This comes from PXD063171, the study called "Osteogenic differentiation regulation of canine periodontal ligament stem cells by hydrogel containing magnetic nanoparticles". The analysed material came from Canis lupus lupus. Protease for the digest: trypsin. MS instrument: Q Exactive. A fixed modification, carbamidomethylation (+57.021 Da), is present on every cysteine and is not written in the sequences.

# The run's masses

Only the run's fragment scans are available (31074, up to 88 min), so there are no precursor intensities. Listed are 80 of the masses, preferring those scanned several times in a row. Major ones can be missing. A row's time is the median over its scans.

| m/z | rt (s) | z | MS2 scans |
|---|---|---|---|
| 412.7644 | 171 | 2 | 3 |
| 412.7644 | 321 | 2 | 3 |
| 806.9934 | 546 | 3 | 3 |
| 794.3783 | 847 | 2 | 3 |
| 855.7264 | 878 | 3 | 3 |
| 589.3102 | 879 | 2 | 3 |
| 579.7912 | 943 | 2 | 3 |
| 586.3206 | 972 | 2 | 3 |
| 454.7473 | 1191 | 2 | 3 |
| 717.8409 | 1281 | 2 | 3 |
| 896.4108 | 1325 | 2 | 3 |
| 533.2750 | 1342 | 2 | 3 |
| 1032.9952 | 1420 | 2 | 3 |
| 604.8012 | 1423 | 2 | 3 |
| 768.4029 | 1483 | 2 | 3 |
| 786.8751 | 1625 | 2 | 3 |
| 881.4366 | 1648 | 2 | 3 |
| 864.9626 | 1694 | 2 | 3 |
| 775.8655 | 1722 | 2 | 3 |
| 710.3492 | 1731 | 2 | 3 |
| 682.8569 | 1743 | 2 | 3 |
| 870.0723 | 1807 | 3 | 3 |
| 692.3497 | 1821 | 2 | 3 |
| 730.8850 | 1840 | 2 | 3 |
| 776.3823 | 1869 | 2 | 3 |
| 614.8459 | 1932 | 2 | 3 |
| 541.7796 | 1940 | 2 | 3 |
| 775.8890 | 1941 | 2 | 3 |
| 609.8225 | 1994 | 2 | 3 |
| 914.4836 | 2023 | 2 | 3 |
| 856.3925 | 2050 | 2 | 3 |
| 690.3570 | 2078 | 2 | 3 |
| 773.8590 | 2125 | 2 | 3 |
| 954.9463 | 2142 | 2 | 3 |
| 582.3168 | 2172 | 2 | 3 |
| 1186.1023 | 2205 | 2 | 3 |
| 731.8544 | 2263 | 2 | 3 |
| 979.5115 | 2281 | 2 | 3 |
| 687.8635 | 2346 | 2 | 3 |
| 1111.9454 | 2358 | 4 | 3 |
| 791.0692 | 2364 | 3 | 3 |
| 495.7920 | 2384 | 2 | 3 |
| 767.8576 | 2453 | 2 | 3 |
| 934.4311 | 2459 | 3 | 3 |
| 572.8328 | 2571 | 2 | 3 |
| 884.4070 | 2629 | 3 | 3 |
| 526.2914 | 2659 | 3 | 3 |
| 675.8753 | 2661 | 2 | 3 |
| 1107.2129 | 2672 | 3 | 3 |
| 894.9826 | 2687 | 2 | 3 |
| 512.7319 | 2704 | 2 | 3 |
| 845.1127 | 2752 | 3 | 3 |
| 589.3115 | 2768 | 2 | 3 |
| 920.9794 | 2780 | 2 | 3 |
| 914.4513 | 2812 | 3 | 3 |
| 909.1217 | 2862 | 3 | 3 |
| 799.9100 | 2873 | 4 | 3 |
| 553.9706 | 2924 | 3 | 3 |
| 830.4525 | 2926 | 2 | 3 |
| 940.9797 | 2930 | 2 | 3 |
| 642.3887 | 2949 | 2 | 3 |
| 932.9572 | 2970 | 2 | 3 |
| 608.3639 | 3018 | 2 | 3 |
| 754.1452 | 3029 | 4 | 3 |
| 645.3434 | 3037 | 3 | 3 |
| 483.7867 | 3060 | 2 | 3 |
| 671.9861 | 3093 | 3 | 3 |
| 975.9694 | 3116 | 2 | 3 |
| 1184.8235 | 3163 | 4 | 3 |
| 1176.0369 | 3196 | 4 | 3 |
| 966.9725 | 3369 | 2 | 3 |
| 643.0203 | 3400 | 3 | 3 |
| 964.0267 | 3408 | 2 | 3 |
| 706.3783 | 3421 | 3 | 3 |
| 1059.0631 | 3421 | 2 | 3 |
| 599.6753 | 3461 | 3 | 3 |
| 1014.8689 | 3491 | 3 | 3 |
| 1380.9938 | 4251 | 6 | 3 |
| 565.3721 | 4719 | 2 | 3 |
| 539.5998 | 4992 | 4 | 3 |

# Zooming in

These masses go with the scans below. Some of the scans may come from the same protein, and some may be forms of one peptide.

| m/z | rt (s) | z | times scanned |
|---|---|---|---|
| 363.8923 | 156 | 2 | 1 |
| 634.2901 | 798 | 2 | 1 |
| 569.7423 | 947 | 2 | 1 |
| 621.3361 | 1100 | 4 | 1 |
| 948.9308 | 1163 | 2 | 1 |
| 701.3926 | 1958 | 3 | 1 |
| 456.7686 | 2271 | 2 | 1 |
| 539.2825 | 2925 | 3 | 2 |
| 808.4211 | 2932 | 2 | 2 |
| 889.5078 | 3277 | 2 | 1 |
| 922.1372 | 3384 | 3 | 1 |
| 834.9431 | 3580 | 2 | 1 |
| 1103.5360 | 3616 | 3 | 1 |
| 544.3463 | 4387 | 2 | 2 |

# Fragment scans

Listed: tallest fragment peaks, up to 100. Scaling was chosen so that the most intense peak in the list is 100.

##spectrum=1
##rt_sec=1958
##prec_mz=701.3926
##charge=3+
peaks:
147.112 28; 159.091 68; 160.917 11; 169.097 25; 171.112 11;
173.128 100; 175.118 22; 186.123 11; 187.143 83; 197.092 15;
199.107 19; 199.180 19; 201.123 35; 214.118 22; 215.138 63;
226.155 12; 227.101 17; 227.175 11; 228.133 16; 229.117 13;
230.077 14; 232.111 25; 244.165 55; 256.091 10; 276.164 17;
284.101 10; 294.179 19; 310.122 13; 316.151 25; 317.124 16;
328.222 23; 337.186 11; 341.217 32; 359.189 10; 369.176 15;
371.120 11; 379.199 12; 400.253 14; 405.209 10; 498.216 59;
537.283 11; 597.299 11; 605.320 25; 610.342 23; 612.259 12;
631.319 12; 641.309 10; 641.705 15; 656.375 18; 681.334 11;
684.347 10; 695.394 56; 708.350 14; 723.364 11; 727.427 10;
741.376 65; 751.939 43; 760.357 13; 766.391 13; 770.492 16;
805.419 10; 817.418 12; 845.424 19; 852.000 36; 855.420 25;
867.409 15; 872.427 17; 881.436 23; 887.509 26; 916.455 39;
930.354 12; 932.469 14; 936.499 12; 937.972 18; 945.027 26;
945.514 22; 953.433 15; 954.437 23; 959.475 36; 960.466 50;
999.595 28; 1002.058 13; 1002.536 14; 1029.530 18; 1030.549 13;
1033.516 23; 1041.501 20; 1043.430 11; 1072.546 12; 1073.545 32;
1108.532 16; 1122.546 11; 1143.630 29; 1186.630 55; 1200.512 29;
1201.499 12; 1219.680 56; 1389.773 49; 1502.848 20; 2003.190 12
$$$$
Top candidate: unassigned

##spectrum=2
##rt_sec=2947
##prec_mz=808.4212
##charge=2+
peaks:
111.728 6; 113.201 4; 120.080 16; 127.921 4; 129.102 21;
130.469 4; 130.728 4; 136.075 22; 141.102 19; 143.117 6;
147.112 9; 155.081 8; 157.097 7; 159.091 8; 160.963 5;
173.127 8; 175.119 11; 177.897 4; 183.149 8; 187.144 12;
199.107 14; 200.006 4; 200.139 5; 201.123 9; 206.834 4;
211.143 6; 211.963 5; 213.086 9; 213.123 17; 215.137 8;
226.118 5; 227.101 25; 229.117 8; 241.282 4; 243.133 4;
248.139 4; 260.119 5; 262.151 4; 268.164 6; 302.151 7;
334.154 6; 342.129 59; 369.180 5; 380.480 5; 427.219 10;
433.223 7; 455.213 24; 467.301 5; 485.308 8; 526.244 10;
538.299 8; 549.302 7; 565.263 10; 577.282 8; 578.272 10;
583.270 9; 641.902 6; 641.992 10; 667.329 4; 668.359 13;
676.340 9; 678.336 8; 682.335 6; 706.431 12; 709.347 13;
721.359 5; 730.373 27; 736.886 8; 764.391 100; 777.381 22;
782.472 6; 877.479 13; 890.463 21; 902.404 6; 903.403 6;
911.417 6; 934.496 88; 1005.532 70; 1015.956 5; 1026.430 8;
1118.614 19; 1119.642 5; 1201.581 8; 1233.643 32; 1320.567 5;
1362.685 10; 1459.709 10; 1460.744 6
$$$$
Top candidate: GVPEDLAGLPEYLSR 0.99
Labelled peaks:
129.102 → a2
136.075 → immonium Y
157.097 → b2
173.127 → internal LS-CO
175.119 → y1
183.149 → internal LP-CO
199.107 → internal PE-CO
201.123 → internal LS
211.143 → internal LP
227.101 → internal PE
229.117 → internal DL
262.151 → y2
268.164 → internal GLP
342.129 → internal PED
455.213 → internal PEDL
538.299 → y4
583.270 → internal PEDLAG
682.335 → b7
730.373 → y13++
764.391 → y6
877.479 → y7
934.496 → y8
1005.532 → y9
1118.614 → y10
1233.643 → y11
1362.685 → y12

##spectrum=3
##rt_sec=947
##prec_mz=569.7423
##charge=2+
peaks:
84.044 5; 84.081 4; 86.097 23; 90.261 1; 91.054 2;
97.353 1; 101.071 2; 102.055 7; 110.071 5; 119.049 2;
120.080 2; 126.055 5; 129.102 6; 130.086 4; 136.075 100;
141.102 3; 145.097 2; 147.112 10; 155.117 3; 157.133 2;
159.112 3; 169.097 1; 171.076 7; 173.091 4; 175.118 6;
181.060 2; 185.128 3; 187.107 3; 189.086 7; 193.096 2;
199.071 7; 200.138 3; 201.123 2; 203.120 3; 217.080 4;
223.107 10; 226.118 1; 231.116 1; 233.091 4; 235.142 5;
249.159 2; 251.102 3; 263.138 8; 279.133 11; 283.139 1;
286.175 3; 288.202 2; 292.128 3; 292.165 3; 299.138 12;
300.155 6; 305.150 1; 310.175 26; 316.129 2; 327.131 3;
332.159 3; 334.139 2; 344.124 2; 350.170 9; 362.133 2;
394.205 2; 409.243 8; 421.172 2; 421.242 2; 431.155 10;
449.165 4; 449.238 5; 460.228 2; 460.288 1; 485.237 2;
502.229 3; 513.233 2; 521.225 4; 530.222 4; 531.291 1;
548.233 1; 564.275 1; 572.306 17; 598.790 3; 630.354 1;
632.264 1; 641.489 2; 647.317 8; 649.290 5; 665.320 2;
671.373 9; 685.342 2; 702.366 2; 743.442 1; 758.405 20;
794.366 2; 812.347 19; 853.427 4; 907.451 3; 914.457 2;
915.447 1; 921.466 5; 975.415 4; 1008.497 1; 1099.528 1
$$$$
Top candidate: YYYQCWR 0.98
Labelled peaks:
84.044 → immonium Q-NH3
101.071 → immonium Q
136.075 → immonium Y
175.118 → y1
299.138 → a2
327.131 → b2
521.225 → y3
632.264 → y4-NH3
649.290 → y4
812.347 → y5
975.415 → y6

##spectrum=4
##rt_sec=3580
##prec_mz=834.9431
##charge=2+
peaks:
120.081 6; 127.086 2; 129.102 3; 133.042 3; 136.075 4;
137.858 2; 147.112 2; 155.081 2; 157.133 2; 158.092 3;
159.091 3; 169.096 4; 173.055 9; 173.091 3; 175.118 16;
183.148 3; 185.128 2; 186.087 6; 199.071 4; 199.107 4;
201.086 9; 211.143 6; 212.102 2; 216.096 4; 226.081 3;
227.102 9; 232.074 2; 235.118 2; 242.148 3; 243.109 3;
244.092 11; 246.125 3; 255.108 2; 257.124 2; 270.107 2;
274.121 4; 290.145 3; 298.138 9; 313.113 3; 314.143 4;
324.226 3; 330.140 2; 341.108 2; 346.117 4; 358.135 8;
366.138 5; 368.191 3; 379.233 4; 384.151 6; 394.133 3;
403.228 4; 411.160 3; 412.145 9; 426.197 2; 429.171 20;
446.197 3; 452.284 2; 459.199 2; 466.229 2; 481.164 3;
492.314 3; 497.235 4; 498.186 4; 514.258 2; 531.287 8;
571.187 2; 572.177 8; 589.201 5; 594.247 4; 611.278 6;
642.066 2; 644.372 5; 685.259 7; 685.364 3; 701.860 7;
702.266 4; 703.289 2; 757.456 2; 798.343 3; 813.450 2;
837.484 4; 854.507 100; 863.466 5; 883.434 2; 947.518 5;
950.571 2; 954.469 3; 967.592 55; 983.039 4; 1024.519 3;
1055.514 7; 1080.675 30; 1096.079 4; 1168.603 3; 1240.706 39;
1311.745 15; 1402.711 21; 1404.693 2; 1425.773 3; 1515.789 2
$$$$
Top candidate: DGANACILPLLQIDR 0.99
Labelled peaks:
133.042 → immonium C(cam)
158.092 → y1-NH3
173.055 → b2
175.118 → y1
183.148 → internal LP-CO
186.087 → internal AN
211.143 → internal LP
216.096 → a3
226.081 → b3-H2O
232.074 → internal AC
242.148 → internal LQ
243.109 → internal GAN
244.092 → b3
246.125 → internal CI-CO
257.124 → internal ANA
274.121 → internal CI
290.145 → y2
314.143 → internal GANA
324.226 → internal ILP
330.140 → a4
341.108 → b4-NH3
346.117 → internal NAC
358.135 → b4
403.228 → y3
411.160 → b5-H2O
412.145 → b5-NH3
429.171 → b5
452.284 → internal PLLQ
459.199 → internal NACI
514.258 → y4-NH3
531.287 → y4
571.187 → b6-H2O
572.177 → b6-NH3
589.201 → b6
644.372 → y5
685.259 → b7-NH3
757.456 → y6
798.343 → b8-NH3
837.484 → y7-NH3
854.507 → y7
950.571 → y8-NH3
967.592 → y8
1080.675 → y9
1240.706 → y10
1311.745 → y11
1425.773 → y12

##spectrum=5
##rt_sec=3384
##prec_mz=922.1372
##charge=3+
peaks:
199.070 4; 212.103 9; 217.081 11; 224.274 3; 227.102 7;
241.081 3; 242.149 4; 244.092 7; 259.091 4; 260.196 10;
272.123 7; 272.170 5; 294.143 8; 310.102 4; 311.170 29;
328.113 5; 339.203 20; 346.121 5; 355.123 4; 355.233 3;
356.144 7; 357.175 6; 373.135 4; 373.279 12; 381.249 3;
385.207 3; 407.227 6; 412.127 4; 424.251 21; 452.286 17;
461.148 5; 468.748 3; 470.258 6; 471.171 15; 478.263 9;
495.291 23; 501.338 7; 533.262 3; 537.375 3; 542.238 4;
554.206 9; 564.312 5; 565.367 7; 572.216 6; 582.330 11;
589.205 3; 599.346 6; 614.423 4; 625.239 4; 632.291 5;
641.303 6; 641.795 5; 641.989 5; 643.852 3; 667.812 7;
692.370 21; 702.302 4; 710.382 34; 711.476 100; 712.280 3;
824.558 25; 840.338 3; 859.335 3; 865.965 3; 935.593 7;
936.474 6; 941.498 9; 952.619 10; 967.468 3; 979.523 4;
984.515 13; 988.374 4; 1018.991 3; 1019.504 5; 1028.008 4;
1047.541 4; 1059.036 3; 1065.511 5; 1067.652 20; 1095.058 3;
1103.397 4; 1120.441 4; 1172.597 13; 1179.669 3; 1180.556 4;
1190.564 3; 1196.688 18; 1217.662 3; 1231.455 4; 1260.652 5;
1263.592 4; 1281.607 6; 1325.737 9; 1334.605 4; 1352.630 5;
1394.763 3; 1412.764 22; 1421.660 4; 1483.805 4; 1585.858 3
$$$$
Top candidate: NPVLASQPEEDTASEEDQLPLQLLK 0.99
Labelled peaks:
199.070 → internal DT-H2O
212.103 → b2
217.081 → internal DT
227.102 → internal PE
241.081 → internal EE-H2O
242.149 → internal QL
244.092 → internal DQ
259.091 → internal EE
260.196 → y2
294.143 → b3-NH3
311.170 → b3
339.203 → internal QLP
355.123 → internal EDQ-H2O
355.233 → internal LQL
356.144 → internal PEE
357.175 → internal DQL
373.135 → internal EDQ
373.279 → y3
381.249 → internal PVLA
407.227 → b4-NH3
424.251 → b4
452.286 → internal QLPL
461.148 → internal SEED
471.171 → internal PEED
478.263 → b5-NH3
495.291 → b5
501.338 → y4
564.312 → b6-H2O
565.367 → internal PLQLL
572.216 → internal PEEDT
582.330 → b6
614.423 → y5
692.370 → b7-H2O
710.382 → b7
711.476 → y6
824.558 → y7
935.593 → y8-NH3
936.474 → b9
952.619 → y8
1018.991 → y18-H2O++
1019.504 → y18-NH3++
1028.008 → y18++
1065.511 → b10
1067.652 → y9
1179.669 → y10-NH3
1180.556 → b11
1196.688 → y10
1263.592 → b12-H2O
1281.607 → b12
1325.737 → y11
1334.605 → b13-H2O
1352.630 → b13
1394.763 → y12-H2O
1412.764 → y12
1421.660 → b14-H2O
1483.805 → y13

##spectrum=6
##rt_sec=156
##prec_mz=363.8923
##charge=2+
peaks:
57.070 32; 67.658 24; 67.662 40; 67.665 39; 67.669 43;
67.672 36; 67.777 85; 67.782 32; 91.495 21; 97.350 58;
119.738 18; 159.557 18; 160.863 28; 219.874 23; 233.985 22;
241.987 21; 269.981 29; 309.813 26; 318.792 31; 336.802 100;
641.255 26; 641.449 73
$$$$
Top candidate: no peptide assigned

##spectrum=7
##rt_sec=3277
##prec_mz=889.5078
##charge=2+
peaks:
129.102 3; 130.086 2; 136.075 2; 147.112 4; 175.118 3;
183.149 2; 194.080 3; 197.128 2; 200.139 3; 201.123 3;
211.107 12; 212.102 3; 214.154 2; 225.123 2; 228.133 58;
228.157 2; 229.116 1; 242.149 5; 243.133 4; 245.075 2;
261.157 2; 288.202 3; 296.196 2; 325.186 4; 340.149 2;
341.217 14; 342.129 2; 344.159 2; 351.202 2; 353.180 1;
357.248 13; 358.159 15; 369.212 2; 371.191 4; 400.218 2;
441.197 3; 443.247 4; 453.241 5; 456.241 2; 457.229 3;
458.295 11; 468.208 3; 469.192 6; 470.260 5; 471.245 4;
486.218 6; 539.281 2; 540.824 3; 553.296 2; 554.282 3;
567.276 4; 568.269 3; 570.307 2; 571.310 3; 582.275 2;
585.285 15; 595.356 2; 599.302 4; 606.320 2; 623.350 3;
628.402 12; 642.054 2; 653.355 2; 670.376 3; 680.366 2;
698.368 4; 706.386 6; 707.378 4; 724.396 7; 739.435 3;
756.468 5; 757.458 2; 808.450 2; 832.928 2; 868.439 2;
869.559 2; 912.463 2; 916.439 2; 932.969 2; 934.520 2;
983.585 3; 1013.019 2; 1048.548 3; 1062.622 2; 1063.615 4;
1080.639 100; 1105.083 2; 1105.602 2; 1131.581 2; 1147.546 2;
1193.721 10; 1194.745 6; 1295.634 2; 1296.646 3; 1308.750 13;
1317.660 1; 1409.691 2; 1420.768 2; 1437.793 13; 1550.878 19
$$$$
Top candidate: VQLEDIPNLQGLTPLK 0.99
Labelled peaks:
129.102 → y1-H2O
130.086 → y1-NH3
147.112 → y1
200.139 → a2
201.123 → internal DI-CO
211.107 → b2-NH3
212.102 → internal PN
214.154 → internal QL-CO
225.123 → internal LE-H2O
228.133 → b2
229.116 → internal DI
242.149 → internal QL
243.133 → internal LE
245.075 → internal ED
325.186 → internal IPN
340.149 → internal LED-H2O
341.217 → b3
353.180 → internal QLE-H2O
357.248 → y3
358.159 → internal LED
369.212 → internal GLTP
371.191 → internal QLE
400.218 → internal QGLT
453.241 → internal PNLQ
458.295 → y4
470.260 → b4
471.245 → internal LEDI
486.218 → internal QLED
540.824 → y10++
567.276 → b5-H2O
585.285 → b5
623.350 → internal PNLQGL
628.402 → y6
670.376 → a6
680.366 → b6-H2O
698.368 → b6
739.435 → y7-NH3
983.585 → y9
1062.622 → y10-H2O
1063.615 → y10-NH3
1080.639 → y10
1193.721 → y11
1308.750 → y12
1420.768 → y13-NH3
1437.793 → y13
1550.878 → y14

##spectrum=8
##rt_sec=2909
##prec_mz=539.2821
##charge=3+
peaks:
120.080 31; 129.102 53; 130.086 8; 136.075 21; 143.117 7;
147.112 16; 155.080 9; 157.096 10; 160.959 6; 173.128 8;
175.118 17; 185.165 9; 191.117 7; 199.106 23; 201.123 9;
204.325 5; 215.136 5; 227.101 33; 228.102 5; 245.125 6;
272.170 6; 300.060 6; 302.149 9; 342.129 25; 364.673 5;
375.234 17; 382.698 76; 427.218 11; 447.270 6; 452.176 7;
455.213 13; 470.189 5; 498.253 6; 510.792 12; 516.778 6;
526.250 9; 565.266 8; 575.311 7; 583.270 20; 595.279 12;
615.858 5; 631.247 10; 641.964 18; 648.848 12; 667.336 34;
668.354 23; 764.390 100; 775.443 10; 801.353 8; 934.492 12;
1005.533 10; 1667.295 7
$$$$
The same neutral mass as scan 2, at another charge. Shared peaks include that scan's b2, y1, y6, y8 and y9.
Top candidate: GVPEDLAGLPEYLSR 0.99
Labelled peaks:
129.102 → a2
136.075 → immonium Y
157.096 → b2
173.128 → internal LS-CO
175.118 → y1
199.106 → internal PE-CO
201.123 → internal LS
227.101 → internal PE
245.125 → y2-NH3
342.129 → internal PED
375.234 → y3
382.698 → y6++
455.213 → internal PEDL
526.250 → internal PEDLA
583.270 → internal PEDLAG
667.336 → y5
764.390 → y6
934.492 → y8
1005.533 → y9

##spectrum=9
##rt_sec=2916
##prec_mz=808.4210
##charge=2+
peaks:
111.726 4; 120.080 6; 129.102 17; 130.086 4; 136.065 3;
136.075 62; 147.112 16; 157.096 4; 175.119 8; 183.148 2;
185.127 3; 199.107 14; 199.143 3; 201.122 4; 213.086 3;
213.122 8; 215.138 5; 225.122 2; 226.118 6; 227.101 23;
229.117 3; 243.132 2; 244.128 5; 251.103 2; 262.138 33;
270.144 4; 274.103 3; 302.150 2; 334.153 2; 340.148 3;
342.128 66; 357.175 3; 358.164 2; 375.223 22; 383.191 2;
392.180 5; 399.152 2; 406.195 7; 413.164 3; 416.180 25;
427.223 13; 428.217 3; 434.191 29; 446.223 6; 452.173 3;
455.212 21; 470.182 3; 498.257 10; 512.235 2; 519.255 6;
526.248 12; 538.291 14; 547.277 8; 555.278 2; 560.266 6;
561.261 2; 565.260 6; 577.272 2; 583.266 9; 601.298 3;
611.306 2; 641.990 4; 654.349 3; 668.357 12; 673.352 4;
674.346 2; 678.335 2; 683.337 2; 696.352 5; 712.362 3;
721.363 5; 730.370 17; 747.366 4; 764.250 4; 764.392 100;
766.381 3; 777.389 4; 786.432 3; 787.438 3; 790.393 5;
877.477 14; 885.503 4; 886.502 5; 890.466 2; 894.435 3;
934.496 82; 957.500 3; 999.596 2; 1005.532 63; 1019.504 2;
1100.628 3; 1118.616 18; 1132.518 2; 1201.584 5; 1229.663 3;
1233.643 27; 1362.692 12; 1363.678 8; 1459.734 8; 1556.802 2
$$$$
Same precursor as scan 2. The peaks in common include that scan's y6, y7, y8, y9, y10, y11, y12 and y13++.
Top candidate: GVPEDLAGLPEYLSR 0.99
Labelled peaks:
129.102 → a2
136.075 → immonium Y
157.096 → b2
175.119 → y1
185.127 → internal LA
199.107 → internal PE-CO
201.122 → internal LS
227.101 → internal PE
229.117 → internal DL
342.128 → internal PED
357.175 → internal DLAG
383.191 → b4
406.195 → internal EYL
455.212 → internal PEDL
526.248 → internal PEDLA
538.291 → y4
611.306 → b6
730.370 → y13++
747.366 → y6-NH3
764.392 → y6
877.477 → y7
934.496 → y8
1005.532 → y9
1118.616 → y10
1233.643 → y11
1362.692 → y12
1459.734 → y13

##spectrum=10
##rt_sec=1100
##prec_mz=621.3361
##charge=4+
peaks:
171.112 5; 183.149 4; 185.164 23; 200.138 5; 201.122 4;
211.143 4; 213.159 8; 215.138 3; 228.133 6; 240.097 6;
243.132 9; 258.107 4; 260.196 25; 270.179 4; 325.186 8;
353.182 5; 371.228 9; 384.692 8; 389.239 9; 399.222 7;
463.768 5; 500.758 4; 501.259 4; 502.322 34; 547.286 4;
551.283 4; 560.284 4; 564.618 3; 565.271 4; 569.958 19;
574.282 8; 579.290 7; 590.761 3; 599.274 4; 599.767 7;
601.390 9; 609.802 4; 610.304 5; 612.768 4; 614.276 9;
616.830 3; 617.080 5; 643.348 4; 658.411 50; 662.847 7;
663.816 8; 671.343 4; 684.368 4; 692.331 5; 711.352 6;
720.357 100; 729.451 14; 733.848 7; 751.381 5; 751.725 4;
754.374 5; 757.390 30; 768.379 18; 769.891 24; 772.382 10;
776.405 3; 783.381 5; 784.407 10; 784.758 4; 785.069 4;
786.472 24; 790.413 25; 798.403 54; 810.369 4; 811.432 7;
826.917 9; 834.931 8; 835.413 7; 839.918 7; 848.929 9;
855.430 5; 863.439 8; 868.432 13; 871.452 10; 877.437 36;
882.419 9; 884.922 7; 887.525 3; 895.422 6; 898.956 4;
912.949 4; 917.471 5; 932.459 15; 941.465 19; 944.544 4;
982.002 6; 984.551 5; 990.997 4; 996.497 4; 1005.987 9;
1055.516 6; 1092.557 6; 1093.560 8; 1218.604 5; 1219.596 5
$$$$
Top candidate: IVSRPEELREDDVGTGAGVLEIK 0.99
Labelled peaks:
185.164 → a2
213.159 → b2
215.138 → internal EL-CO
228.133 → internal AGV
243.132 → internal EL
260.196 → y2
270.179 → internal GVL
371.228 → y3-H2O
389.239 → y3
399.222 → internal GVLE
463.768 → y10-H2O++
502.322 → y4
601.390 → y5
616.830 → p-H2O++++
617.080 → p-NH3++++
658.411 → y6
662.847 → b11++
711.352 → b12-H2O++
720.357 → b12++
729.451 → y7
754.374 → internal PEELRE
757.390 → y21+++
769.891 → b13++
786.472 → y8
790.413 → y22+++
798.403 → b14++
811.432 → b7
839.918 → b15-H2O++
848.929 → b15++
868.432 → b16-H2O++
877.437 → b16++
887.525 → y9
912.949 → b17++
932.459 → b18-H2O++
941.465 → b18++
944.544 → y10
982.002 → b19-H2O++
990.997 → b19++

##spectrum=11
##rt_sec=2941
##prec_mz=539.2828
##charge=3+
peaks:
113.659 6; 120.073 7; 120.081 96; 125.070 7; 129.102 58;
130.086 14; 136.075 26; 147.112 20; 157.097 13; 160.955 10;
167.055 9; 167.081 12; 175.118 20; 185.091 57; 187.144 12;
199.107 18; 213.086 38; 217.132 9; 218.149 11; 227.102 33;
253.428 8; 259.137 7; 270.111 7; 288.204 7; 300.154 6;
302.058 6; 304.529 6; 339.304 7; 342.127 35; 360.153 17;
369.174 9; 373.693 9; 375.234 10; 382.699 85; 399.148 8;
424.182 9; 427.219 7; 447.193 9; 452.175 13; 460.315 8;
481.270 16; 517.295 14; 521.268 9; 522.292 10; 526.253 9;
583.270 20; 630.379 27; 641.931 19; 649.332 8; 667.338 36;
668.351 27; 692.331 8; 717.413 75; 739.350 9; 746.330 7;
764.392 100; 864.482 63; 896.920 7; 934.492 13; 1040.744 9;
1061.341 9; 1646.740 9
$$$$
Same neutral mass as scan 9, in a different charge state and at about the same time. The peaks in common include that scan's b2, y1, y6 and y8.
Top candidate: GVPEDLAGLPEYLSR 0.99
Labelled peaks:
129.102 → a2
136.075 → immonium Y
157.097 → b2
175.118 → y1
300.154 → internal DLA
342.127 → internal PED
373.693 → y6-H2O++
375.234 → y3
382.699 → y6++
521.268 → y4-NH3
583.270 → internal PEDLAG
649.332 → y5-H2O
667.338 → y5
764.392 → y6
934.492 → y8

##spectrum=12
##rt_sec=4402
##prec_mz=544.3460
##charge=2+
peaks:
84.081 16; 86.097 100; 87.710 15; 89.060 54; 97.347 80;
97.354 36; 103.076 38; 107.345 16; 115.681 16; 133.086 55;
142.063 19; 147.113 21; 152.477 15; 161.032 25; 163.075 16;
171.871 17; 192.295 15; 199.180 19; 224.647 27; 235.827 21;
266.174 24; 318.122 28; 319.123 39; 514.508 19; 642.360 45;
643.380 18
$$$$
Top candidate: unidentified

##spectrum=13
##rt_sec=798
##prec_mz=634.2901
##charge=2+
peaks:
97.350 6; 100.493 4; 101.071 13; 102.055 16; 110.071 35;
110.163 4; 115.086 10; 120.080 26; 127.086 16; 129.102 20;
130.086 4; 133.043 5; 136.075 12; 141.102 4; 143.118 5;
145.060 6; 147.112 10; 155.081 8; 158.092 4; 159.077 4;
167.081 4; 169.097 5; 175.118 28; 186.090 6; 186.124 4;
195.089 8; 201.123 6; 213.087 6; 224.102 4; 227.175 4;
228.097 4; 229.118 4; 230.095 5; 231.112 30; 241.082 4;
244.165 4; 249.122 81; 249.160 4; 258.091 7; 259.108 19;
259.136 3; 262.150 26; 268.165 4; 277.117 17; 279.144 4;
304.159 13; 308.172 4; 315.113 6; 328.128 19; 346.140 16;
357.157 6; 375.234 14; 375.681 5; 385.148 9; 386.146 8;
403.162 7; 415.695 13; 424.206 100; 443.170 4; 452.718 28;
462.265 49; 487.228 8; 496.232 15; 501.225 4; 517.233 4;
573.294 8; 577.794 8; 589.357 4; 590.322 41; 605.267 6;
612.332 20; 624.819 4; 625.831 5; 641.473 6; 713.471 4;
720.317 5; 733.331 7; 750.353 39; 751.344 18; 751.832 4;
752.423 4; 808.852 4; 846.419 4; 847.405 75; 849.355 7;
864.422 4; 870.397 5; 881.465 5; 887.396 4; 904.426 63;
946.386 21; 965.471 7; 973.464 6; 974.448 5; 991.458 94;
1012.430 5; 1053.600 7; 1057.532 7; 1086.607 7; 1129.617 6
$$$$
Top candidate: EFSGPCQSLSR 0.99
Labelled peaks:
101.071 → immonium Q
102.055 → a1
120.080 → immonium F
127.086 → internal GP-CO
133.043 → immonium C(cam)
145.060 → internal SG
155.081 → internal GP
158.092 → y1-NH3
175.118 → y1
201.123 → internal SL
230.095 → internal PC-CO
249.122 → a2
258.091 → internal PC
259.108 → b2-H2O
262.150 → y2
277.117 → b2
315.113 → internal GPC
346.140 → b3-H2O
375.234 → y3
375.681 → y6++
386.146 → internal PCQ
403.162 → b4-H2O
415.695 → y7-NH3++
424.206 → y7++
443.170 → internal GPCQ
452.718 → y8++
462.265 → y4
487.228 → y9-H2O++
496.232 → y9++
573.294 → y5-NH3
590.322 → y5
733.331 → y6-NH3
750.353 → y6
847.405 → y7
887.396 → y8-NH3
904.426 → y8
991.458 → y9

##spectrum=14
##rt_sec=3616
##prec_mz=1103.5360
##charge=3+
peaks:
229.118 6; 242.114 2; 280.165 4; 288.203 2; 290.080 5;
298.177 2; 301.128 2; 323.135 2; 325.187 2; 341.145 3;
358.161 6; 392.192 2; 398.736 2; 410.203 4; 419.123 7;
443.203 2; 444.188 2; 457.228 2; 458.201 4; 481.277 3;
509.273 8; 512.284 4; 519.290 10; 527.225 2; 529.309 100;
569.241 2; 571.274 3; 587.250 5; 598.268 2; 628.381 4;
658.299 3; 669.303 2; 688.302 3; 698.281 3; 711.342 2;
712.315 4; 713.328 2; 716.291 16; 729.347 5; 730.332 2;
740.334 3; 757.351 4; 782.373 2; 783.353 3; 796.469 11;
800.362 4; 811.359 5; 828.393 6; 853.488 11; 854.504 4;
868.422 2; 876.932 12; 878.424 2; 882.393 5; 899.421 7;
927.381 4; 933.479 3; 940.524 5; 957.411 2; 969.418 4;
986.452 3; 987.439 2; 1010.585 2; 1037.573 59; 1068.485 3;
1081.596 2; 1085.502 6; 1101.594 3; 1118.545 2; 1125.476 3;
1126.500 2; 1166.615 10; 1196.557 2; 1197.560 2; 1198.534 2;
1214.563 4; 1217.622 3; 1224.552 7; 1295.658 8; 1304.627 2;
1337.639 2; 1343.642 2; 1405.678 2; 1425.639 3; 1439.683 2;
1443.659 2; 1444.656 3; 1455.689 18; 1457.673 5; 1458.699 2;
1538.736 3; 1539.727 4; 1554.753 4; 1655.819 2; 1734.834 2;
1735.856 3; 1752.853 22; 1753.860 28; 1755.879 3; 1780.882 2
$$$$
Top candidate: VEEVNWAAWEQTLPTVCEEPSGPAVPGSIR 0.99
Labelled peaks:
229.118 → b2
242.114 → internal PSG
280.165 → internal PTV-H2O
288.203 → y2
290.080 → internal CE
298.177 → internal PTV
301.128 → internal NW
325.187 → internal GPAV
358.161 → b3
398.736 → y8++
410.203 → internal PSGPA
419.123 → internal CEE
443.203 → internal NWAA
444.188 → internal WEQ
457.228 → b4
458.201 → internal AAWE
509.273 → internal PSGPAV
512.284 → y5-NH3
519.290 → y11++
529.309 → y5
571.274 → b5
587.250 → internal PTVCE
628.381 → y6
716.291 → internal PTVCEE
740.334 → b6-NH3
757.351 → b6
796.469 → y8
811.359 → b7-NH3
828.393 → b7
853.488 → y9
868.422 → y17-NH3++
876.932 → y17++
882.393 → b8-NH3
899.421 → b8
933.479 → y18++
940.524 → y10
1037.573 → y11
1068.485 → b9-NH3
1085.502 → b9
1166.615 → y12
1214.563 → b10
1295.658 → y13
1425.639 → b12-H2O
1443.659 → b12
1444.656 → b12 13C
1455.689 → y14
1538.736 → b13-H2O
1539.727 → b13-NH3
1554.753 → y15
1655.819 → y16
1734.834 → y17-H2O
1735.856 → y17-NH3
1752.853 → y17
1753.860 → y17 13C

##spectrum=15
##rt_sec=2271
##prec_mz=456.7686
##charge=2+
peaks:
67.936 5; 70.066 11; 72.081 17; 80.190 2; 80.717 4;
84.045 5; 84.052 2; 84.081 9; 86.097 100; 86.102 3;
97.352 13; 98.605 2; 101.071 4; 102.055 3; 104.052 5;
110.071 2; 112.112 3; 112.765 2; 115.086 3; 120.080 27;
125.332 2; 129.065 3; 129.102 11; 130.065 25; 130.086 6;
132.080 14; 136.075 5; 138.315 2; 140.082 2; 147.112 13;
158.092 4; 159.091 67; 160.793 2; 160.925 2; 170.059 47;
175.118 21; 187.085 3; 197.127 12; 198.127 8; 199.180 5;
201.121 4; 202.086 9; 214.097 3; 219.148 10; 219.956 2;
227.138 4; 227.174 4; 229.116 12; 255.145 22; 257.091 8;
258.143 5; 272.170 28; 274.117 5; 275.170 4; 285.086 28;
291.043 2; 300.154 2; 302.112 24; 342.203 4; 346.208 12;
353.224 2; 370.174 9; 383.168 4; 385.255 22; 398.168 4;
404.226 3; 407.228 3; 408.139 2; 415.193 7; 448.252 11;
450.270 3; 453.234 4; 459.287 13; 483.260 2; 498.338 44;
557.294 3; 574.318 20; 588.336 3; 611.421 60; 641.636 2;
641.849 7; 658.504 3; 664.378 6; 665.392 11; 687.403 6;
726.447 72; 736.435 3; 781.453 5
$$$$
Top candidate: WDLLIPR 0.99
Labelled peaks:
70.066 → immonium P
86.097 → immonium L/I
158.092 → y1-NH3
159.091 → immonium W
175.118 → y1
199.180 → internal LL-CO
201.121 → internal DL-CO
227.174 → internal LL
229.116 → internal DL
255.145 → y2-NH3
272.170 → y2
274.117 → a2
302.112 → b2
342.203 → internal DLL
385.255 → y3
415.193 → b3
448.252 → p-NH3++
498.338 → y4
611.421 → y5
726.447 → y6

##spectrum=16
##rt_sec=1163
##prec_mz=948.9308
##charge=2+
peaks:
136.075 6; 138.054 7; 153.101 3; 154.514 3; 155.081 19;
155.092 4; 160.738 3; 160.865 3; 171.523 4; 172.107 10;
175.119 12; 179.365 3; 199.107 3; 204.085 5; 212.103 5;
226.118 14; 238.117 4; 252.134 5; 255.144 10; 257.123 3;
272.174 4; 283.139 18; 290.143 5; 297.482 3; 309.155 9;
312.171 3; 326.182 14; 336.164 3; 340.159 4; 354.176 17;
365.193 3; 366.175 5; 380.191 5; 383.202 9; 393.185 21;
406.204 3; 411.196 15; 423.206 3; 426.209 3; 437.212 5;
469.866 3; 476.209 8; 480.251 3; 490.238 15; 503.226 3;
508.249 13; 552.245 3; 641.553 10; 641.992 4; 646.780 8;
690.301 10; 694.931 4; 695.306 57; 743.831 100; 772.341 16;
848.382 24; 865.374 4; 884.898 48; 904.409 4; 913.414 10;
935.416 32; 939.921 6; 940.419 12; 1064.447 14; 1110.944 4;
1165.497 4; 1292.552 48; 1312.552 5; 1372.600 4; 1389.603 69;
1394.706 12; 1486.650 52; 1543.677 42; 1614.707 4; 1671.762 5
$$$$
Top candidate: AGPGAGPPPMESPFQGEDR 0.99
Labelled peaks:
155.081 → internal GP
175.119 → y1
212.103 → internal GPG
226.118 → b3
252.134 → internal GPP
255.144 → a4
283.139 → b4
290.143 → y2
326.182 → a5
336.164 → b5-H2O
354.176 → b5
380.191 → internal PGAGP
383.202 → a6
393.185 → b6-H2O
411.196 → b6
423.206 → internal PPPM
476.209 → y4
480.251 → a7
490.238 → b7-H2O
508.249 → b7
552.245 → internal PPPME
646.780 → y11++
695.306 → y12++
743.831 → y13++
772.341 → y14++
848.382 → y7
884.898 → y17++
904.409 → y18-H2O++
913.414 → y18++
935.416 → y8
939.921 → p-H2O++
940.419 → p-NH3++
1292.552 → y11
1389.603 → y12
1486.650 → y13
1543.677 → y14
1614.707 → y15

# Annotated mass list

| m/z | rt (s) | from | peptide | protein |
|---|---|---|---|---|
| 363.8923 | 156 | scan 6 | not assigned | - |
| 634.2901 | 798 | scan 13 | EFSGPCQSLSR | TRPV2 |
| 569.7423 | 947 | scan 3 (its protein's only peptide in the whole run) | YYYQCWR | MAC-inhibitory protein (A0A8C0P373) (rests on one peptide) |
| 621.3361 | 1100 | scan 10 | IVSRPEELREDDVGTGAGVLEIK | CCT3 |
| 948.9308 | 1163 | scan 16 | AGPGAGPPPMESPFQGEDR | TRPV2 |
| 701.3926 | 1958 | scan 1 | not assigned | - |
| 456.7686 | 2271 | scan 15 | WDLLIPR | TRPV2 |
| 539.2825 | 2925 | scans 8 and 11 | GVPEDLAGLPEYLSR | TRPV2 |
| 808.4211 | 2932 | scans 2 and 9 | GVPEDLAGLPEYLSR | TRPV2 |
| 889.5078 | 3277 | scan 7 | VQLEDIPNLQGLTPLK | TRPV2 |
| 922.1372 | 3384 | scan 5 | NPVLASQPEEDTASEEDQLPLQLLK | TRPV2 |
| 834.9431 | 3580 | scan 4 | DGANACILPLLQIDR | TRPV2 |
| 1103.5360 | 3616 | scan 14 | VEEVNWAAWEQTLPTVCEEPSGPAVPGSIR | TRPV2 |
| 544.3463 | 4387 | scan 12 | not assigned | - |

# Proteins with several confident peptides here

- Scans 2, 4, 5, 7, 8, 9, 11, 13, 14, 15 and 16: 8 peptides of Transient receptor potential cation channel subfamily V member 2 (TRPV2, A0A8I3N8J6). These scans cover residues 30-48, 86-100, 129-143, 285-300, 318-328, 386-392 and 710-764 of its 766 residues.